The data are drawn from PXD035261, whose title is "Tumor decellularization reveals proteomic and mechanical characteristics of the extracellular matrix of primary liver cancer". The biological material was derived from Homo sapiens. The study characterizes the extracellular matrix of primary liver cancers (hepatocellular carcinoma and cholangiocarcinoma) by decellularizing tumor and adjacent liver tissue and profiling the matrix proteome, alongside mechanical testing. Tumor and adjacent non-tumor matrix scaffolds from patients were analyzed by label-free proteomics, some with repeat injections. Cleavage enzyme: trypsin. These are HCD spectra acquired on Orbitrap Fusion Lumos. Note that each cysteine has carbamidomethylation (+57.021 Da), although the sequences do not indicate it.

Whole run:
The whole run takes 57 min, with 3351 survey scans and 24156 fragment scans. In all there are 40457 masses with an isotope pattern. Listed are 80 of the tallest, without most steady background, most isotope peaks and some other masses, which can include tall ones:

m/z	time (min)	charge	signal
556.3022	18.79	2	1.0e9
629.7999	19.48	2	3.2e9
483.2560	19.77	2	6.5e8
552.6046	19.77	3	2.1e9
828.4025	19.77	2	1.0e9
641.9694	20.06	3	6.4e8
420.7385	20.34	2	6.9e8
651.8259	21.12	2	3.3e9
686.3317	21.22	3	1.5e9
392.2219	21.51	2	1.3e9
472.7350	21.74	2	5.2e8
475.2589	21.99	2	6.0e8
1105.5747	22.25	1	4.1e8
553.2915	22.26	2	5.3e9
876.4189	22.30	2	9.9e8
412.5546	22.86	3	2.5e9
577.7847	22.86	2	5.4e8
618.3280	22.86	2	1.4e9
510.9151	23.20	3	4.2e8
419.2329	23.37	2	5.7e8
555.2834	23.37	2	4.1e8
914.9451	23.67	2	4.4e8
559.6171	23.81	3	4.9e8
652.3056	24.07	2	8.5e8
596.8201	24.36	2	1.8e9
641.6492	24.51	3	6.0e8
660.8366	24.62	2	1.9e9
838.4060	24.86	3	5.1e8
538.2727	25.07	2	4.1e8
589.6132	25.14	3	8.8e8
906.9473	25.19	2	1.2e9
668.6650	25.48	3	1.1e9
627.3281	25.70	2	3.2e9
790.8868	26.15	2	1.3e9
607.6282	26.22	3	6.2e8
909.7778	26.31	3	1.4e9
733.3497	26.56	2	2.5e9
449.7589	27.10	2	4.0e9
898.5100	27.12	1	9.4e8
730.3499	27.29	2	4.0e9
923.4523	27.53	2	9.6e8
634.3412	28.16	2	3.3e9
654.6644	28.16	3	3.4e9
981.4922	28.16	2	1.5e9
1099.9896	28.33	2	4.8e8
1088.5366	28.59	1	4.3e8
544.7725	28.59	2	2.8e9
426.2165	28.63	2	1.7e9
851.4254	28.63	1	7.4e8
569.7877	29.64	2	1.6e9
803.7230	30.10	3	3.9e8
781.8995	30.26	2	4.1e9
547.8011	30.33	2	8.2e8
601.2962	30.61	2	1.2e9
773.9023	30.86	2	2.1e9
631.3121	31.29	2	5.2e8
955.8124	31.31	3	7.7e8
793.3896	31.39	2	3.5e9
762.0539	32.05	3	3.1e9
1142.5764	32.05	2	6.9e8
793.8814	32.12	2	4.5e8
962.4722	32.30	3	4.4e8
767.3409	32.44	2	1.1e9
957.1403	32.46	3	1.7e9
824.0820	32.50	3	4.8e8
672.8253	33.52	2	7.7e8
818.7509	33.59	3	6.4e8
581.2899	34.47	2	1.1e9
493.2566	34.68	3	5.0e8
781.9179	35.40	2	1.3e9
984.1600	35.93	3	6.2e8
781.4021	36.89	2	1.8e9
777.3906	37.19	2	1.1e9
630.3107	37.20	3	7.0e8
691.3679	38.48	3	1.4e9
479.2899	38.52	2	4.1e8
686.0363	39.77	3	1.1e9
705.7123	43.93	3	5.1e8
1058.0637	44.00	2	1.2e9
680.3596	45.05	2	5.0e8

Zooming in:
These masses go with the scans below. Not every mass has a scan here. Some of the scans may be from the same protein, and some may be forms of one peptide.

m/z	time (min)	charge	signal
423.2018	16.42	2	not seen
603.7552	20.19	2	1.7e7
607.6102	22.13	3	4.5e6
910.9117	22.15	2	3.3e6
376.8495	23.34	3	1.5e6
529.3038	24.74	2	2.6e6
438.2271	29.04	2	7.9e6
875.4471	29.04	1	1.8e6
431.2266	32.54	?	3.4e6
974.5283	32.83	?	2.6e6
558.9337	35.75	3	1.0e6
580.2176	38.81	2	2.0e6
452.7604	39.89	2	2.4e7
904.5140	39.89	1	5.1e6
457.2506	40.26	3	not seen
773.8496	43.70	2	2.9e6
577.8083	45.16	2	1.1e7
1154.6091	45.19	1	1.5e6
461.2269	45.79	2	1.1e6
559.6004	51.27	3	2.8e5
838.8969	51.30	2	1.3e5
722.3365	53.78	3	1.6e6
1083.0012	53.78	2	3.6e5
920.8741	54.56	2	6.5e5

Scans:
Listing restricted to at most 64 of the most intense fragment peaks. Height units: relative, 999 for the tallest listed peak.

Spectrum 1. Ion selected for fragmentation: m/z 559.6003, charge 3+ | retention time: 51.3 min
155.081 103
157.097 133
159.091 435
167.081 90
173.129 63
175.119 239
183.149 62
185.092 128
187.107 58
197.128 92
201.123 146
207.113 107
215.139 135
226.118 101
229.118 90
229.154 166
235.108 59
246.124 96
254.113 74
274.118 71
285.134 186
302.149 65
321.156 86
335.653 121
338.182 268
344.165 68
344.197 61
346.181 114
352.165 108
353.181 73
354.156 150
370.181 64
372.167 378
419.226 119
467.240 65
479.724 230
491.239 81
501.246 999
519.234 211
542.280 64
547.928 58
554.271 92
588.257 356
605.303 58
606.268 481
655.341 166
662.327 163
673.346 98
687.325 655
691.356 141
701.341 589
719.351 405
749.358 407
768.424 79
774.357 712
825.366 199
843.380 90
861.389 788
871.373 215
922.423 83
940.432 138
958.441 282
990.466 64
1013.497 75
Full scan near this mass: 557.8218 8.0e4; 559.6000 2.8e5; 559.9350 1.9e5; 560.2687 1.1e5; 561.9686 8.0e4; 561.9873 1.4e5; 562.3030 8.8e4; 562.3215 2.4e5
Assignments: 175.12 y1 +R; 338.18 y2 +Y; 501.25 y3 +Y; 687.33 y4 +W; 344.17 y4^2; 774.36 y5 +S; 861.39 y6 +S; 958.44 y7 +P; 479.72 y7^2; 235.11 b2 +SF; 372.17 b3 +H; 519.23 b4 +F; 606.27 b5 +S; 719.35 b6 +L; 990.47 b9 +PSS; 321.16 y2-NH3; 335.65 y4-NH3^2; 843.38 y6-H2O; 940.43 y7-H2O; 354.16 b3-H2O; 588.26 b5-H2O; 701.34 b6-H2O; 207.11 a2; 491.24 a4; 691.36 a6; 157.10 internal PS-CO; 167.08 internal PS-H2O; 173.13 internal SL-CO; 185.09 internal PS; 201.12 internal SL; 246.12 internal SW-CO; 274.12 internal SW; 285.13 internal FH; 159.09 Imm-W
Candidates, best first:
1) SFHFSLPSSWYYR (0.99)
Protein: Isoform 1 of Complement decay-accelerating factor (CD55, P08174-2)

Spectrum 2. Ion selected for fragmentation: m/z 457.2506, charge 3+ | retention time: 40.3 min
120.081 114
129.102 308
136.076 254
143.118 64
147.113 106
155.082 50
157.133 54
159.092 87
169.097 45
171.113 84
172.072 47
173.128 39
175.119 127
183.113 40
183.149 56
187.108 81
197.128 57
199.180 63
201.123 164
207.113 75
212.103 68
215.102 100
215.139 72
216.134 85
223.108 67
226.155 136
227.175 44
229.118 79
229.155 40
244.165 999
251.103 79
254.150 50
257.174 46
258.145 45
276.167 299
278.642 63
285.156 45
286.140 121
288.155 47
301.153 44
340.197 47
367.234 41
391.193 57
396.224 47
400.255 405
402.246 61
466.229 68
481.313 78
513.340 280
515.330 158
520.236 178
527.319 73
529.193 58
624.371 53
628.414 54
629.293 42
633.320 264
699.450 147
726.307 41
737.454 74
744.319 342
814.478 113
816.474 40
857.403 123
Assignments: 147.11 y1 +K; 244.17 y2 +P; 400.26 y4 +GV; 513.34 y5 +L; 257.17 y5^2; 216.13 b2 +SK; 466.23 b4 +SY; 629.29 b5 +Y; 744.32 b6 +D; 857.40 b7 +I; 129.10 y1-H2O; 226.16 y2-H2O; 285.16 b3-H2O; 286.14 b3-NH3; 726.31 b6-H2O; 143.12 internal LG-CO; 171.11 internal LG; 197.13 internal VP; 199.18 internal IL-CO; 201.12 internal DI-CO; 223.11 internal SY-CO; 227.18 internal IL; 229.12 internal DI; 251.10 internal SY; 254.15 internal GVP; 367.23 internal LGVP; 529.19 internal SYYD; 136.08 Imm-Y
Candidates, best first:
1) SKSYYDILGVPK (0.99)
Protein: DnaJ homolog subfamily B member 9 (DNAJB9, Q9UBS3)

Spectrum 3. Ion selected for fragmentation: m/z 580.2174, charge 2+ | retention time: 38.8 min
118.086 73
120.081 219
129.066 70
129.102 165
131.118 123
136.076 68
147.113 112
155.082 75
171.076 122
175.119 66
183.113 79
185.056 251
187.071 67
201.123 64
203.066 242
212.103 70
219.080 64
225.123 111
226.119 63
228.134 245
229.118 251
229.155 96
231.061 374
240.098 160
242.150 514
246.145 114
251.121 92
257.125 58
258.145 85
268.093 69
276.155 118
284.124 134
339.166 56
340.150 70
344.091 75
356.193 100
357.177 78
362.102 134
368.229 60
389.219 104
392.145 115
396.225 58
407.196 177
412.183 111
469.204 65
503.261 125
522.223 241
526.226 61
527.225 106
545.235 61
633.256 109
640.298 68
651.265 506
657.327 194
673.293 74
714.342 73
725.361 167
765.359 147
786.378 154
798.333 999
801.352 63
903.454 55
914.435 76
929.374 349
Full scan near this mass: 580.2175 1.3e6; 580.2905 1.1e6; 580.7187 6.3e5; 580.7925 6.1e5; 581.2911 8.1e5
Assignments: 147.11 y1 +K; 276.16 y2 +E; 407.20 y3 +M; 522.22 y4 +D; 651.27 y5 +E; 798.33 y6 +F; 929.37 y7 +M; 231.06 b2 +DD; 362.10 b3 +M; 129.10 y1-H2O; 258.15 y2-H2O; 633.26 y5-H2O; 344.09 b3-H2O; 203.07 a2; 392.15 internal FED; 120.08 Imm-F
Candidates, best first:
1) DDMFEDMEK (0.99)
Protein: DnaJ homolog subfamily B member 9 (DNAJB9, Q9UBS3)

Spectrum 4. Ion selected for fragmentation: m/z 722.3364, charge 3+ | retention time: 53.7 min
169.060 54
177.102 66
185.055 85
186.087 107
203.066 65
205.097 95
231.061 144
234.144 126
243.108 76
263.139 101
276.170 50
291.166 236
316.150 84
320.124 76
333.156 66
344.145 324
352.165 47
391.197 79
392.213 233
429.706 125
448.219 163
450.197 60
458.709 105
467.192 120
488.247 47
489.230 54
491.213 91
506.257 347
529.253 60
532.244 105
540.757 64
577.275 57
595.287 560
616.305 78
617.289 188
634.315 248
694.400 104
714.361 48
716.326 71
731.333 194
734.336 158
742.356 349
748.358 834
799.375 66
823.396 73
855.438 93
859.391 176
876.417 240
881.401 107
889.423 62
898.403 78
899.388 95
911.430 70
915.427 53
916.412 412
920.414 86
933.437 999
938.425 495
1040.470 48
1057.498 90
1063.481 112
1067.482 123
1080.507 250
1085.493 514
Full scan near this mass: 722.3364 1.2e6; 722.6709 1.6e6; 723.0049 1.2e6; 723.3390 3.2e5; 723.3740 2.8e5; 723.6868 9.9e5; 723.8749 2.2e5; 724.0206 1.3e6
Assignments: 234.14 y2 +SK; 291.17 y3 +G; 392.21 y4 +T; 506.26 y5 +N; 634.32 y6 +Q; 748.36 y7 +N; 876.42 y8 +Q; 933.44 y9 +G; 1080.51 y10 +F; 540.76 y10^2; 911.43 y16^2; 231.06 b2 +DD; 344.15 b3 +L; 491.21 b4 +F; 734.34 b6 +KD; 881.40 b7 +F; 938.43 b8 +G; 1085.49 b9 +F; 488.25 y5-H2O; 489.23 y5-NH3; 616.31 y6-H2O; 617.29 y6-NH3; 731.33 y7-NH3; 859.39 y8-NH3; 429.71 y8-H2O^2; 915.43 y9-H2O; 916.41 y9-NH3; 458.71 y9-NH3^2; 1063.48 y10-NH3; 532.24 y10-NH3^2; 920.41 b8-H2O; 1067.48 b9-H2O; 203.07 a2; 316.15 a3; 1057.50 a9; 177.10 internal FG-CO; 186.09 internal GQ; 205.10 internal FG; 243.11 internal QN; 276.17 internal FK; 320.12 internal DFG; 333.16 internal FGQ; 352.17 internal FGF; 391.20 internal FKD; 448.22 internal KDFG; 467.19 internal DFGF
Candidates, best first:
1) DDLFKDFGFFGQNQNTGSK (0.99)
Protein: DnaJ homolog subfamily B member 9 (DNAJB9, Q9UBS3)

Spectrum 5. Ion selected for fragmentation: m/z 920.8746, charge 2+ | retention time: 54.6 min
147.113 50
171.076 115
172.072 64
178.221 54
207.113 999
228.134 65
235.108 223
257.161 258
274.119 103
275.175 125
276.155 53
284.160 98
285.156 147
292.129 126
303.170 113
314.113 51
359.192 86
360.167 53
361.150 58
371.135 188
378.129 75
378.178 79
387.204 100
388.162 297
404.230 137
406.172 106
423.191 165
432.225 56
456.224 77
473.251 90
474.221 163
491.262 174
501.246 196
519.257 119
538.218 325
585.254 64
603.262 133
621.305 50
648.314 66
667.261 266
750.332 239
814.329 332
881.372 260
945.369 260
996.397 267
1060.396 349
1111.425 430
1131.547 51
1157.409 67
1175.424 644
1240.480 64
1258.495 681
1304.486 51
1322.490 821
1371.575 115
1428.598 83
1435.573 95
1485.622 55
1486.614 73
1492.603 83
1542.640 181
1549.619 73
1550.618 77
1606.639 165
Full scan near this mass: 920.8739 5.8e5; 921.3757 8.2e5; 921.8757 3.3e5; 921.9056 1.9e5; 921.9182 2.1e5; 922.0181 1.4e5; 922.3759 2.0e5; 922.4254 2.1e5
Assignments: 147.11 y1 +K; 276.16 y2 +E; 423.19 y3 +M(ox); 538.22 y4 +D; 667.26 y5 +E; 814.33 y6 +F; 945.37 y7 +M; 1060.40 y8 +D; 1175.42 y9 +D; 1322.49 y10 +F; 1435.57 y11 +L; 1492.60 y12 +G; 1549.62 y13 +G; 1606.64 y14 +G; 235.11 b2 +SF; 292.13 b3 +G; 406.17 b5 +GG; 519.26 b6 +L; 359.19 y3-CH4SO; 474.22 y4-CH4SO; 603.26 y5-CH4SO; 750.33 y6-CH4SO; 881.37 y7-CH4SO; 996.40 y8-CH4SO; 1111.43 y9-CH4SO; 1157.41 y9-H2O; 1258.50 y10-CH4SO; 1304.49 y10-H2O; 1371.58 y11-CH4SO; 1428.60 y12-CH4SO; 1485.62 y13-CH4SO; 1542.64 y14-CH4SO; 274.12 b3-H2O; 388.16 b5-H2O; 501.25 b6-H2O; 648.31 b7-H2O; 207.11 a2; 378.18 a5; 491.26 a6; 172.07 internal GGG; 228.13 internal GGL; 285.16 internal GGGL; 378.13 internal FDD; 1486.61 y13-CH4SO M+1; 1550.62 y13 M+1
Candidates, best first:
1) SFGGGLFDDMFEDM(ox)EK (0.99)
Protein: DnaJ homolog subfamily B member 9 (DNAJB9, Q9UBS3)

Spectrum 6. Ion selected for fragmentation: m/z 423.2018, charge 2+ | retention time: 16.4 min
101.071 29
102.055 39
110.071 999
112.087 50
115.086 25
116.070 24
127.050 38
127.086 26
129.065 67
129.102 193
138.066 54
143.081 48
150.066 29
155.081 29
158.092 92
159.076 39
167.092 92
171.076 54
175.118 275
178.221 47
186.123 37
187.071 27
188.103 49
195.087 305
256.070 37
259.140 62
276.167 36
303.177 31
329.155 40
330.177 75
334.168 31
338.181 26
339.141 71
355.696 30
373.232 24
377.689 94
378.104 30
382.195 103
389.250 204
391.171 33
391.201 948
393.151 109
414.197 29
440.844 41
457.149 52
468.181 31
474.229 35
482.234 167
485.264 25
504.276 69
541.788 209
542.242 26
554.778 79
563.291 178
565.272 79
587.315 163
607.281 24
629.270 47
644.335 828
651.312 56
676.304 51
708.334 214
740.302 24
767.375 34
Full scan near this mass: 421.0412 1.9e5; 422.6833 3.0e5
Assignments: 175.12 y1 +R; 276.17 y2 +T; 389.25 y3 +L; 504.28 y4 +D; 651.31 y5 +M(ox); 708.33 y6 +G; 195.09 b2 +HG; 457.15 b4 +M(ox)D; 158.09 y1-NH3; 259.14 y2-NH3; 587.32 y5-CH4SO; 644.34 y6-CH4SO; 393.15 b4-CH4SO; 607.28 b6-CH4SO; 167.09 a2; 391.20 parent-CH4SO^2; 414.20 parent-H2O^2; 110.07 Imm-H; 112.09 Imm-R-NH3
Candidates, best first:
1) HGM(ox)DLTR (0.99)
Protein: Small ribosomal subunit protein eS1 (RPS3A, P61247)

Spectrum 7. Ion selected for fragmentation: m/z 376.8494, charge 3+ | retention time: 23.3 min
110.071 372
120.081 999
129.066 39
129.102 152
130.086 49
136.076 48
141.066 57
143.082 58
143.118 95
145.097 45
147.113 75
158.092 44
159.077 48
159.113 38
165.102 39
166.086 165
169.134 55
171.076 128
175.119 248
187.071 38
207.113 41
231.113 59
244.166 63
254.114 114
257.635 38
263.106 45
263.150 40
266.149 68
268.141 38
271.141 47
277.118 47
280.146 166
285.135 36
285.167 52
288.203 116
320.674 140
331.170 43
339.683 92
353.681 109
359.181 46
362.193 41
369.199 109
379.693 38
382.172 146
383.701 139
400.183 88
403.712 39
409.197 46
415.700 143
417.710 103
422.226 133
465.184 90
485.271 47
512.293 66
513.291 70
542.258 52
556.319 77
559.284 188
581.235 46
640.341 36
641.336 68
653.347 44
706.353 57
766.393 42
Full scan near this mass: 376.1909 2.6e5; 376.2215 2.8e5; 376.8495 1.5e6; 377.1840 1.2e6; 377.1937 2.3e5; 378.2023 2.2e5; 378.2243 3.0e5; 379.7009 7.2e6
Assignments: 166.09 y1 +F; 285.17 b2 +QR; 422.23 b3 +H; 559.28 b4 +H; 280.15 b4^2; 706.35 b5 +F; 353.68 b5^2; 417.71 b6^2 +Q; 277.12 y2-H2O; 268.14 b2-NH3; 542.26 b4-NH3; 271.14 b4-H2O^2; 409.20 b6-NH3^2; 285.14 internal HF; 110.07 Imm-H; 120.08 Imm-F
Candidates, best first:
1) QRHHFQEF (0.99)
Protein: DnaJ homolog subfamily B member 9 (DNAJB9, Q9UBS3)

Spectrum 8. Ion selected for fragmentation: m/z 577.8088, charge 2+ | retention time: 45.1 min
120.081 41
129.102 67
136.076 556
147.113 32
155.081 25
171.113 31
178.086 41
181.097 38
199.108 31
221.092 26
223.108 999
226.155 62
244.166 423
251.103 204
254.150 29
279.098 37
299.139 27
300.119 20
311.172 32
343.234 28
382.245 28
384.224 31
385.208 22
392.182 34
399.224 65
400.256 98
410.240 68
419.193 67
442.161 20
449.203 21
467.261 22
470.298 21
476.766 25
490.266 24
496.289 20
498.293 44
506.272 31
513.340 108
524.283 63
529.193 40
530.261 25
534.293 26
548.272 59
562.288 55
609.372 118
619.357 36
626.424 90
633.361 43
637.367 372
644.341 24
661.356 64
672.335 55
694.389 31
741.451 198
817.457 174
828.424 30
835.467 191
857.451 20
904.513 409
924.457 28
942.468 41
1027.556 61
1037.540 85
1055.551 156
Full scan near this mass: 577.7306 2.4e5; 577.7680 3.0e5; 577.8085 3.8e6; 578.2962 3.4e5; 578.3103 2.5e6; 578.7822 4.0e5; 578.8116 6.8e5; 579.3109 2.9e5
Compared with scan 2, the neutral mass is about 215.13 Da lighter. Shared peaks include that scan's y1, y2, y4 and y5. Moved by the same mass: that scan's b4 to 251.10 (b2 here), b6 to 529.19 (b4 here).
Assignments: 147.11 y1 +K; 244.17 y2 +P; 343.23 y3 +V; 400.26 y4 +G; 513.34 y5 +L; 626.42 y6 +I; 741.45 y7 +D; 904.51 y8 +Y; 534.29 y9^2 +Y; 251.10 b2 +SY; 529.19 b4 +YD; 129.10 y1-H2O; 226.16 y2-H2O; 382.25 y4-H2O; 223.11 a2; 171.11 internal LG; 254.15 internal GVP; 279.10 internal YD; 392.18 internal YDI; 399.22 internal DILG; 442.16 internal YYD; 136.08 Imm-Y
Candidates, best first:
1) SYYDILGVPK (0.99)
Protein: DnaJ homolog subfamily B member 9 (DNAJB9, Q9UBS3)

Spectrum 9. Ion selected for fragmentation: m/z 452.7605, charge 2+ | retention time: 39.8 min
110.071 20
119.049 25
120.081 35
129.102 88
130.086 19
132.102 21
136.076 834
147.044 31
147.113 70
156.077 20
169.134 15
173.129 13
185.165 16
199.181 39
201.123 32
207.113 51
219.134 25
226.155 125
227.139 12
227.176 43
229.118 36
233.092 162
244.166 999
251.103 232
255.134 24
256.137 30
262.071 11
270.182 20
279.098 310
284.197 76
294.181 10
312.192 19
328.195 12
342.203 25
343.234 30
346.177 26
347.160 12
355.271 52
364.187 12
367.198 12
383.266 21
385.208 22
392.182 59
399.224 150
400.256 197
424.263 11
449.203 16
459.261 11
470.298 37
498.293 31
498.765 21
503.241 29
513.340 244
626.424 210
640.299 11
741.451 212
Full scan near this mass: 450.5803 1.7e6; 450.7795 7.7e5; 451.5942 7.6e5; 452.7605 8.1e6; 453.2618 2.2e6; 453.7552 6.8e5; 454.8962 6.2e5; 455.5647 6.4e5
Against scan 8, the neutral mass is about 250.10 Da lighter. Recurring here: scan 8's y1, y2, y3, y4, y5, y6 and y7. Moved by the same mass: scan 8's b4 to 279.10 (b2 here).
Assignments: 147.11 y1 +K; 244.17 y2 +P; 343.23 y3 +V; 400.26 y4 +G; 513.34 y5 +L; 626.42 y6 +I; 741.45 y7 +D; 279.10 b2 +YD; 392.18 b3 +I; 129.10 y1-H2O; 130.09 y1-NH3; 226.16 y2-H2O; 227.14 y2-NH3; 251.10 a2; 364.19 a3; 199.18 internal IL-CO; 201.12 internal DI-CO; 227.18 internal IL; 229.12 internal DI; 270.18 internal LGV; 284.20 internal ILG; 342.20 internal DIL; 383.27 internal ILGV; 399.22 internal DILG; 136.08 Imm-Y
Candidates, best first:
1) YDILGVPK (0.99)
Protein: DnaJ homolog subfamily B member 9 (DNAJB9, Q9UBS3)

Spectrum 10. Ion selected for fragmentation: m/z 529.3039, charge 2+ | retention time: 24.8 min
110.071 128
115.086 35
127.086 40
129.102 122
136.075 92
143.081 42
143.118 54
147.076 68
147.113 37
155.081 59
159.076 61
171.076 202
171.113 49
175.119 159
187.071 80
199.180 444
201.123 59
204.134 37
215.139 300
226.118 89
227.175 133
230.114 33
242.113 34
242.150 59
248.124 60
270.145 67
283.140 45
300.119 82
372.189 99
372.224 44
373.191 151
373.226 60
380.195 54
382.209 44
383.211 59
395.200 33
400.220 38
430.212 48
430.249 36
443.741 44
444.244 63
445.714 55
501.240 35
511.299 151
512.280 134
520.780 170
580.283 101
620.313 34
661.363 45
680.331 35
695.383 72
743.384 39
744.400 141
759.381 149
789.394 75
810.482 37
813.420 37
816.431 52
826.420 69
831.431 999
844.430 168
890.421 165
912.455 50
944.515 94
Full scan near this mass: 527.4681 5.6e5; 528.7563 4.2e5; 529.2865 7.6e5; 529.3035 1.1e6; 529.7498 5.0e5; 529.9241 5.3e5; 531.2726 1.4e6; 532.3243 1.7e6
Assignments: 147.08 y1 +Q; 248.12 y2 +T; 444.24 y4 +PV; 744.40 y7 +GSR; 831.43 y8 +S; 944.52 y9 +L; 227.18 b2 +LL; 810.48 b8; 230.11 y2-H2O; 813.42 y8-H2O; 199.18 a2
Candidates, best first:
1) LLSGSRPVTQ (0.99)
Protein: Isoform 1 of Complement decay-accelerating factor (CD55, P08174-2)

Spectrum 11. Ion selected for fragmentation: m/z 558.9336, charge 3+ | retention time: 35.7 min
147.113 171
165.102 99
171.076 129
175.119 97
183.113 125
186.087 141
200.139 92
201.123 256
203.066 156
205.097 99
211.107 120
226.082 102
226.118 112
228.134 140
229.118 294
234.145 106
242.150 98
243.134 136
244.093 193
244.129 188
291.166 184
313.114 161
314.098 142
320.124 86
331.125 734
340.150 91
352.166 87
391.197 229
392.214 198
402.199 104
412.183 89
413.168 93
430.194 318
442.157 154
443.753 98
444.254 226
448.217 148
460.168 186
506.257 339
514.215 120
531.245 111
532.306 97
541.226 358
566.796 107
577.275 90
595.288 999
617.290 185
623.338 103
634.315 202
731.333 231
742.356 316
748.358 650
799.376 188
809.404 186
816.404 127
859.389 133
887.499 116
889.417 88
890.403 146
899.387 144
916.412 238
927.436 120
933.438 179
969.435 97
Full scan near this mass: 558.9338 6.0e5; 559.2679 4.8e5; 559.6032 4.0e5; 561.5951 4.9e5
Against scan 4, the neutral mass is about 490.21 Da lighter. Recurring here: that scan's y2, y3, y4, y5, y6, y7 and y9. Shifted by that mass: scan 4's b6 to 244.13 (b2 here), b7 to 391.20 (b3 here), b8 to 448.22 (b4 here), b9 to 595.29 (b5 here).
Assignments: 147.11 y1 +K; 234.15 y2 +S; 291.17 y3 +G; 392.21 y4 +T; 506.26 y5 +N; 634.32 y6 +Q; 748.36 y7 +N; 933.44 y9 +GQ; 244.13 b2 +KD; 391.20 b3 +F; 448.22 b4 +G; 595.29 b5 +F; 742.36 b6 +F; 799.38 b7 +G; 927.44 b8 +Q; 617.29 y6-NH3; 731.33 y7-NH3; 859.39 y8-NH3; 430.19 y8-NH3^2; 916.41 y9-NH3; 226.12 b2-H2O; 577.28 b5-H2O; 186.09 internal GQ; 205.10 internal FG; 320.12 internal DFG; 352.17 internal FGF
Candidates, best first:
1) KDFGFFGQNQNTGSK (0.99)
Protein: DnaJ homolog subfamily B member 9 (DNAJB9, Q9UBS3)

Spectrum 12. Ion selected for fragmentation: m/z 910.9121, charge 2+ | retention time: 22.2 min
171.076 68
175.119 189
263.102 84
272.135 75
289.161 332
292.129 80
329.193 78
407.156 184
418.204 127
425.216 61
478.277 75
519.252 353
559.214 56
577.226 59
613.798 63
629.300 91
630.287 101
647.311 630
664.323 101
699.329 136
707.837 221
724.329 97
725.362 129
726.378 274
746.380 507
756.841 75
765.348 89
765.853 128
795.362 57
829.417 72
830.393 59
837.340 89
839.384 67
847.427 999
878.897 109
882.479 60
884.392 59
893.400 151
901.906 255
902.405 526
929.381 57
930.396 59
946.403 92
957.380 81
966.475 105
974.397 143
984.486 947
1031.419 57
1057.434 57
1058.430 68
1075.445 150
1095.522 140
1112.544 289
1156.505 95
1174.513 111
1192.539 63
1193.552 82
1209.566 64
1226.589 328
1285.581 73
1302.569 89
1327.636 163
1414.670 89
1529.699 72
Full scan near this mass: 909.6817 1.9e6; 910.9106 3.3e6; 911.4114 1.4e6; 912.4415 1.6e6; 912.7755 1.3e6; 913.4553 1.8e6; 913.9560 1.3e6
Assignments: 175.12 y1 +R; 289.16 y2 +N; 418.20 y3 +E; 519.25 y4 +T; 647.31 y5 +Q; 746.38 y6 +V; 847.43 y7 +T; 984.49 y8 +H; 1112.54 y9 +Q; 1226.59 y10 +N; 613.80 y10^2; 1327.64 y11 +T; 664.32 y11^2; 1414.67 y12 +S; 707.84 y12^2; 1529.70 y13 +D; 765.35 y13^2; 292.13 b3 +SGF; 407.16 b4 +D; 837.34 b8; 974.40 b9 +H; 1075.45 b10 +T; 1174.51 b11 +V; 1302.57 b12 +Q; 272.14 y2-NH3; 629.30 y5-H2O; 630.29 y5-NH3; 829.42 y7-H2O; 830.39 y7-NH3; 966.48 y8-H2O; 1095.52 y9-NH3; 1209.57 y10-NH3; 699.33 y12-NH3^2; 756.84 y13-NH3^2; 577.23 b6-H2O; 1057.43 b10-H2O; 1156.51 b11-H2O; 946.40 a9; 901.91 parent-H2O^2; 902.41 parent-NH3^2; 263.10 internal FD; 765.85 y13^2 M+1; 1058.43 b10-H2O M+1
Candidates, best first:
1) SGFDSTNQHTVQTENR (0.99)
Protein: DnaJ homolog subfamily B member 9 (DNAJB9, Q9UBS3)

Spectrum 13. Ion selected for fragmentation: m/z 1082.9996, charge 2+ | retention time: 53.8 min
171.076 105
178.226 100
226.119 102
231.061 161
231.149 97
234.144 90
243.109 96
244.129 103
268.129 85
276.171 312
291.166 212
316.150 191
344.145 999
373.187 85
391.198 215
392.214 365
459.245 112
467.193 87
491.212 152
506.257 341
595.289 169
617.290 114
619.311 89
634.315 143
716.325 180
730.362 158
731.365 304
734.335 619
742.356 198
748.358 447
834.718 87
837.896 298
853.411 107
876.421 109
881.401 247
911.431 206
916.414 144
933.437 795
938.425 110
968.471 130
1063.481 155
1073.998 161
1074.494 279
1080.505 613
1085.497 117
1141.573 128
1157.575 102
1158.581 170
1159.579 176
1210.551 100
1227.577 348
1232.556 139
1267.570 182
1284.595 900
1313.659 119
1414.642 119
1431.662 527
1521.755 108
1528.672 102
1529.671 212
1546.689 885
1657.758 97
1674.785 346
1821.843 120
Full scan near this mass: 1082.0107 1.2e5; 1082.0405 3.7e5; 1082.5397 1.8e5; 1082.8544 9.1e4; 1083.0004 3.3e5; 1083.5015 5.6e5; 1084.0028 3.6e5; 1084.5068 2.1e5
The same neutral mass as scan 4, in a different charge state and at about the same time. The peaks in common include scan 4's y4, y5, y6, y7, y8, y9, y10 and y16^2.
Assignments: 234.14 y2 +SK; 291.17 y3 +G; 392.21 y4 +T; 506.26 y5 +N; 634.32 y6 +Q; 748.36 y7 +N; 876.42 y8 +Q; 933.44 y9 +G; 1080.51 y10 +F; 1227.58 y11 +F; 1284.60 y12 +G; 1431.66 y13 +F; 1546.69 y14 +D; 1674.79 y15 +K; 837.90 y15^2; 1821.84 y16 +F; 911.43 y16^2; 231.06 b2 +DD; 344.15 b3 +L; 491.21 b4 +F; 619.31 b5 +K; 734.34 b6 +D; 881.40 b7 +F; 938.43 b8 +G; 1085.50 b9 +F; 1232.56 b10 +F; 617.29 y6-NH3; 916.41 y9-NH3; 1063.48 y10-NH3; 1210.55 y11-NH3; 1267.57 y12-NH3; 1414.64 y13-NH3; 1528.67 y14-H2O; 1529.67 y14-NH3; 1657.76 y15-NH3; 316.15 a3; 853.41 a7; 1074.00 parent-H2O^2; 1074.49 parent-NH3^2; 243.11 internal QN; 244.13 internal KD; 276.17 internal FK; 391.20 internal FKD; 467.19 internal DFGF
Candidates, best first:
1) DDLFKDFGFFGQNQNTGSK (0.99)
Protein: DnaJ homolog subfamily B member 9 (DNAJB9, Q9UBS3)

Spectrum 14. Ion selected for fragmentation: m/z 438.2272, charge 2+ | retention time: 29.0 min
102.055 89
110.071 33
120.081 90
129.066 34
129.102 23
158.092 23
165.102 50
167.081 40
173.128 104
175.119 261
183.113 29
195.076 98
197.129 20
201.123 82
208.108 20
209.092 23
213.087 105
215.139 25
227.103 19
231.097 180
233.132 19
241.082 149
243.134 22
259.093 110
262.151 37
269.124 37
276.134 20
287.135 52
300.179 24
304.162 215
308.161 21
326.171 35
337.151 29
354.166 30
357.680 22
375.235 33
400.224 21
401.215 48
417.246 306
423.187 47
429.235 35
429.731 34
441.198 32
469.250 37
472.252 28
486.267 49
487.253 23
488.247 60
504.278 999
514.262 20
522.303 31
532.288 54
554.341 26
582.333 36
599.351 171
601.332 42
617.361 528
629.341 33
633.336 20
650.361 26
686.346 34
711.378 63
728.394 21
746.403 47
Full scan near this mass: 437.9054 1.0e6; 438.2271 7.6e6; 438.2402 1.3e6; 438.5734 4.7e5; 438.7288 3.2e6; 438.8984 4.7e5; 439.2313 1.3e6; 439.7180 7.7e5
Assignments: 175.12 y1 +R; 375.24 y3 +SL; 504.28 y4 +E; 617.36 y5 +L; 746.40 y6 +E; 259.09 b2 +EE; 158.09 y1-NH3; 486.27 y4-H2O; 487.25 y4-NH3; 599.35 y5-H2O; 300.18 y5-H2O^2; 728.39 y6-H2O; 241.08 b2-H2O; 354.17 b3-H2O; 102.06 a1; 231.10 a2; 173.13 internal SL-CO; 183.11 internal SL-H2O; 201.12 internal SL; 215.14 internal EL-CO; 243.13 internal EL
Candidates, best first:
1) EELESLR (0.98)
Protein: GRIP and coiled-coil domain-containing protein 2 (GCC2, Q8IWJ2) (or a close relative)

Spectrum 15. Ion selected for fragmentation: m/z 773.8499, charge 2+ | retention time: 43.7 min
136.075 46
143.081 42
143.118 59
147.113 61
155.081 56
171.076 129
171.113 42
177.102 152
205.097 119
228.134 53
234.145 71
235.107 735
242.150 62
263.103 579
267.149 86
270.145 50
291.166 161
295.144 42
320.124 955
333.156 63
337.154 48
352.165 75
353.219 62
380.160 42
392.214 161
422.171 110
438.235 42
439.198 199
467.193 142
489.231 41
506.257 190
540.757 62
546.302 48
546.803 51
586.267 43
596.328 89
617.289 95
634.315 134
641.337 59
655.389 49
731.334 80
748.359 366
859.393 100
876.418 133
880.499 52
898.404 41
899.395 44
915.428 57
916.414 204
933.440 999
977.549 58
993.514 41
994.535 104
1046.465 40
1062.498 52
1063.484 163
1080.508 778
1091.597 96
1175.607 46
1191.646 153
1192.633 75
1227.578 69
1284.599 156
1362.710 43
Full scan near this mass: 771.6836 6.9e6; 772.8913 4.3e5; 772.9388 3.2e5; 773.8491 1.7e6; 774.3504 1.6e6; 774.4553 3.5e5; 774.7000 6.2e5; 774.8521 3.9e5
Relative to scan 11, this peptide measures about 128.09 Da lighter. Shared peaks include scan 11's y1, y2, y3, y4, y5, y6, y7 and y9. Shifted by that mass: that scan's b3 to 263.10 (b2 here), b4 to 320.12 (b3 here), b5 to 467.19 (b4 here).
Assignments: 147.11 y1 +K; 234.15 y2 +S; 291.17 y3 +G; 392.21 y4 +T; 506.26 y5 +N; 634.32 y6 +Q; 748.36 y7 +N; 876.42 y8 +Q; 933.44 y9 +G; 1080.51 y10 +F; 540.76 y10^2; 1227.58 y11 +F; 1284.60 y12 +G; 263.10 b2 +DF; 320.12 b3 +G; 467.19 b4 +F; 489.23 y5-NH3; 617.29 y6-NH3; 731.33 y7-NH3; 859.39 y8-NH3; 915.43 y9-H2O; 916.41 y9-NH3; 1062.50 y10-H2O; 1063.48 y10-NH3; 235.11 a2; 439.20 a4; 177.10 internal FG-CO; 205.10 internal FG; 267.15 internal FF-CO; 295.14 internal FF; 333.16 internal FGQ; 352.17 internal FGF
Candidates, best first:
1) DFGFFGQNQNTGSK (0.99)
Protein: DnaJ homolog subfamily B member 9 (DNAJB9, Q9UBS3)

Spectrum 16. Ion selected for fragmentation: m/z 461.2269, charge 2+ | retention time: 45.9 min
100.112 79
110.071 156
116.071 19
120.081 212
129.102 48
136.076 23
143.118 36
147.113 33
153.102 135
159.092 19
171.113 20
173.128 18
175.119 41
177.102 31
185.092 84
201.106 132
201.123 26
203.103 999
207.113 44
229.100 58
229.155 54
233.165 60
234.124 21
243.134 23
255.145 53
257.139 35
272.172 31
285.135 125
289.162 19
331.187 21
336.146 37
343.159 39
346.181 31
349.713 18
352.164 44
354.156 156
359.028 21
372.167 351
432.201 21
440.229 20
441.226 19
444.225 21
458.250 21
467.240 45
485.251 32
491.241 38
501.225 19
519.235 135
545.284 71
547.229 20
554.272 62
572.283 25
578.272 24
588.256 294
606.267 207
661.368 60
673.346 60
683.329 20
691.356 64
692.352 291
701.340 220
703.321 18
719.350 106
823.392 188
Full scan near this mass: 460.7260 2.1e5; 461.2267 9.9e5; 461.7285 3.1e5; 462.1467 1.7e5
Compared with scan 1, the neutral mass is about 755.34 Da lighter. Shared peaks include that scan's b3, b4, b5 and b6. Shifted by that mass: that scan's y7 to 203.10 (y2 here).
Assignments: 203.10 y2 +PS; 372.17 b3 +SFH; 519.24 b4 +F; 606.27 b5 +S; 719.35 b6 +L; 185.09 y2-H2O; 354.16 b3-H2O; 501.23 b4-H2O; 588.26 b5-H2O; 701.34 b6-H2O; 207.11 a2; 491.24 a4; 578.27 a5; 691.36 a6; 173.13 internal SL-CO; 201.12 internal SL; 257.14 internal FH-CO; 285.14 internal FH; 432.20 internal FHF; 485.25 internal HFSL; 110.07 Imm-H; 120.08 Imm-F
Candidates, best first:
1) SFHFSLPS (0.90)
Protein: Isoform 1 of Complement decay-accelerating factor (CD55, P08174-2)

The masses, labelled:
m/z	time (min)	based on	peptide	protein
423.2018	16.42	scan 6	HGM(ox)DLTR	RPS3A
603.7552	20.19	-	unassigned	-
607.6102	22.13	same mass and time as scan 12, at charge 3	SGFDSTNQHTVQTENR	DNAJB9
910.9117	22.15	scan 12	SGFDSTNQHTVQTENR	DNAJB9
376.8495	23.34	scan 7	QRHHFQEF	DNAJB9
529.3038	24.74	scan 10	LLSGSRPVTQ	CD55
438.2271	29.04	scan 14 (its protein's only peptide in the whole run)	EELESLR	GCC2 (or a close relative) (rests on one peptide)
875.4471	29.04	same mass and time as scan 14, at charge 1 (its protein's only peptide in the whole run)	EELESLR	GCC2 (or a close relative) (rests on one peptide)
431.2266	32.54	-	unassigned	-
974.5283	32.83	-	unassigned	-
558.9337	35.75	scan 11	KDFGFFGQNQNTGSK	DNAJB9
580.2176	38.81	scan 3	DDMFEDMEK	DNAJB9
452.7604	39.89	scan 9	YDILGVPK	DNAJB9
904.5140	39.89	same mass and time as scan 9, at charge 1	YDILGVPK	DNAJB9
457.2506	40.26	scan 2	SKSYYDILGVPK	DNAJB9
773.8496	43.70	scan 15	DFGFFGQNQNTGSK	DNAJB9
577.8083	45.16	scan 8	SYYDILGVPK	DNAJB9
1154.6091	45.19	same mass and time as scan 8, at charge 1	SYYDILGVPK	DNAJB9
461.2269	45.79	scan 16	SFHFSLPS	CD55
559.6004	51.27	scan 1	SFHFSLPSSWYYR	CD55
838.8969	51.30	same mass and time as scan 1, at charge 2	SFHFSLPSSWYYR	CD55
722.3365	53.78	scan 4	DDLFKDFGFFGQNQNTGSK	DNAJB9
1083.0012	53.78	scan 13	DDLFKDFGFFGQNQNTGSK	DNAJB9
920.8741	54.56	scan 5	SFGGGLFDDMFEDM(ox)EK	DNAJB9

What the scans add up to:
- Scans 1, 10 and 16: 3 peptides of Isoform 1 of Complement decay-accelerating factor (CD55, P08174-2). These scans cover residues 358-367 and 388-400 of its 440 residues.
- Scans 2, 3, 4, 5, 7, 8, 9, 11, 12, 13 and 15: 10 peptides of DnaJ homolog subfamily B member 9 (DNAJB9, Q9UBS3). These scans cover residues 24-35, 116-134, 152-175 and 180-195 of its 223 residues.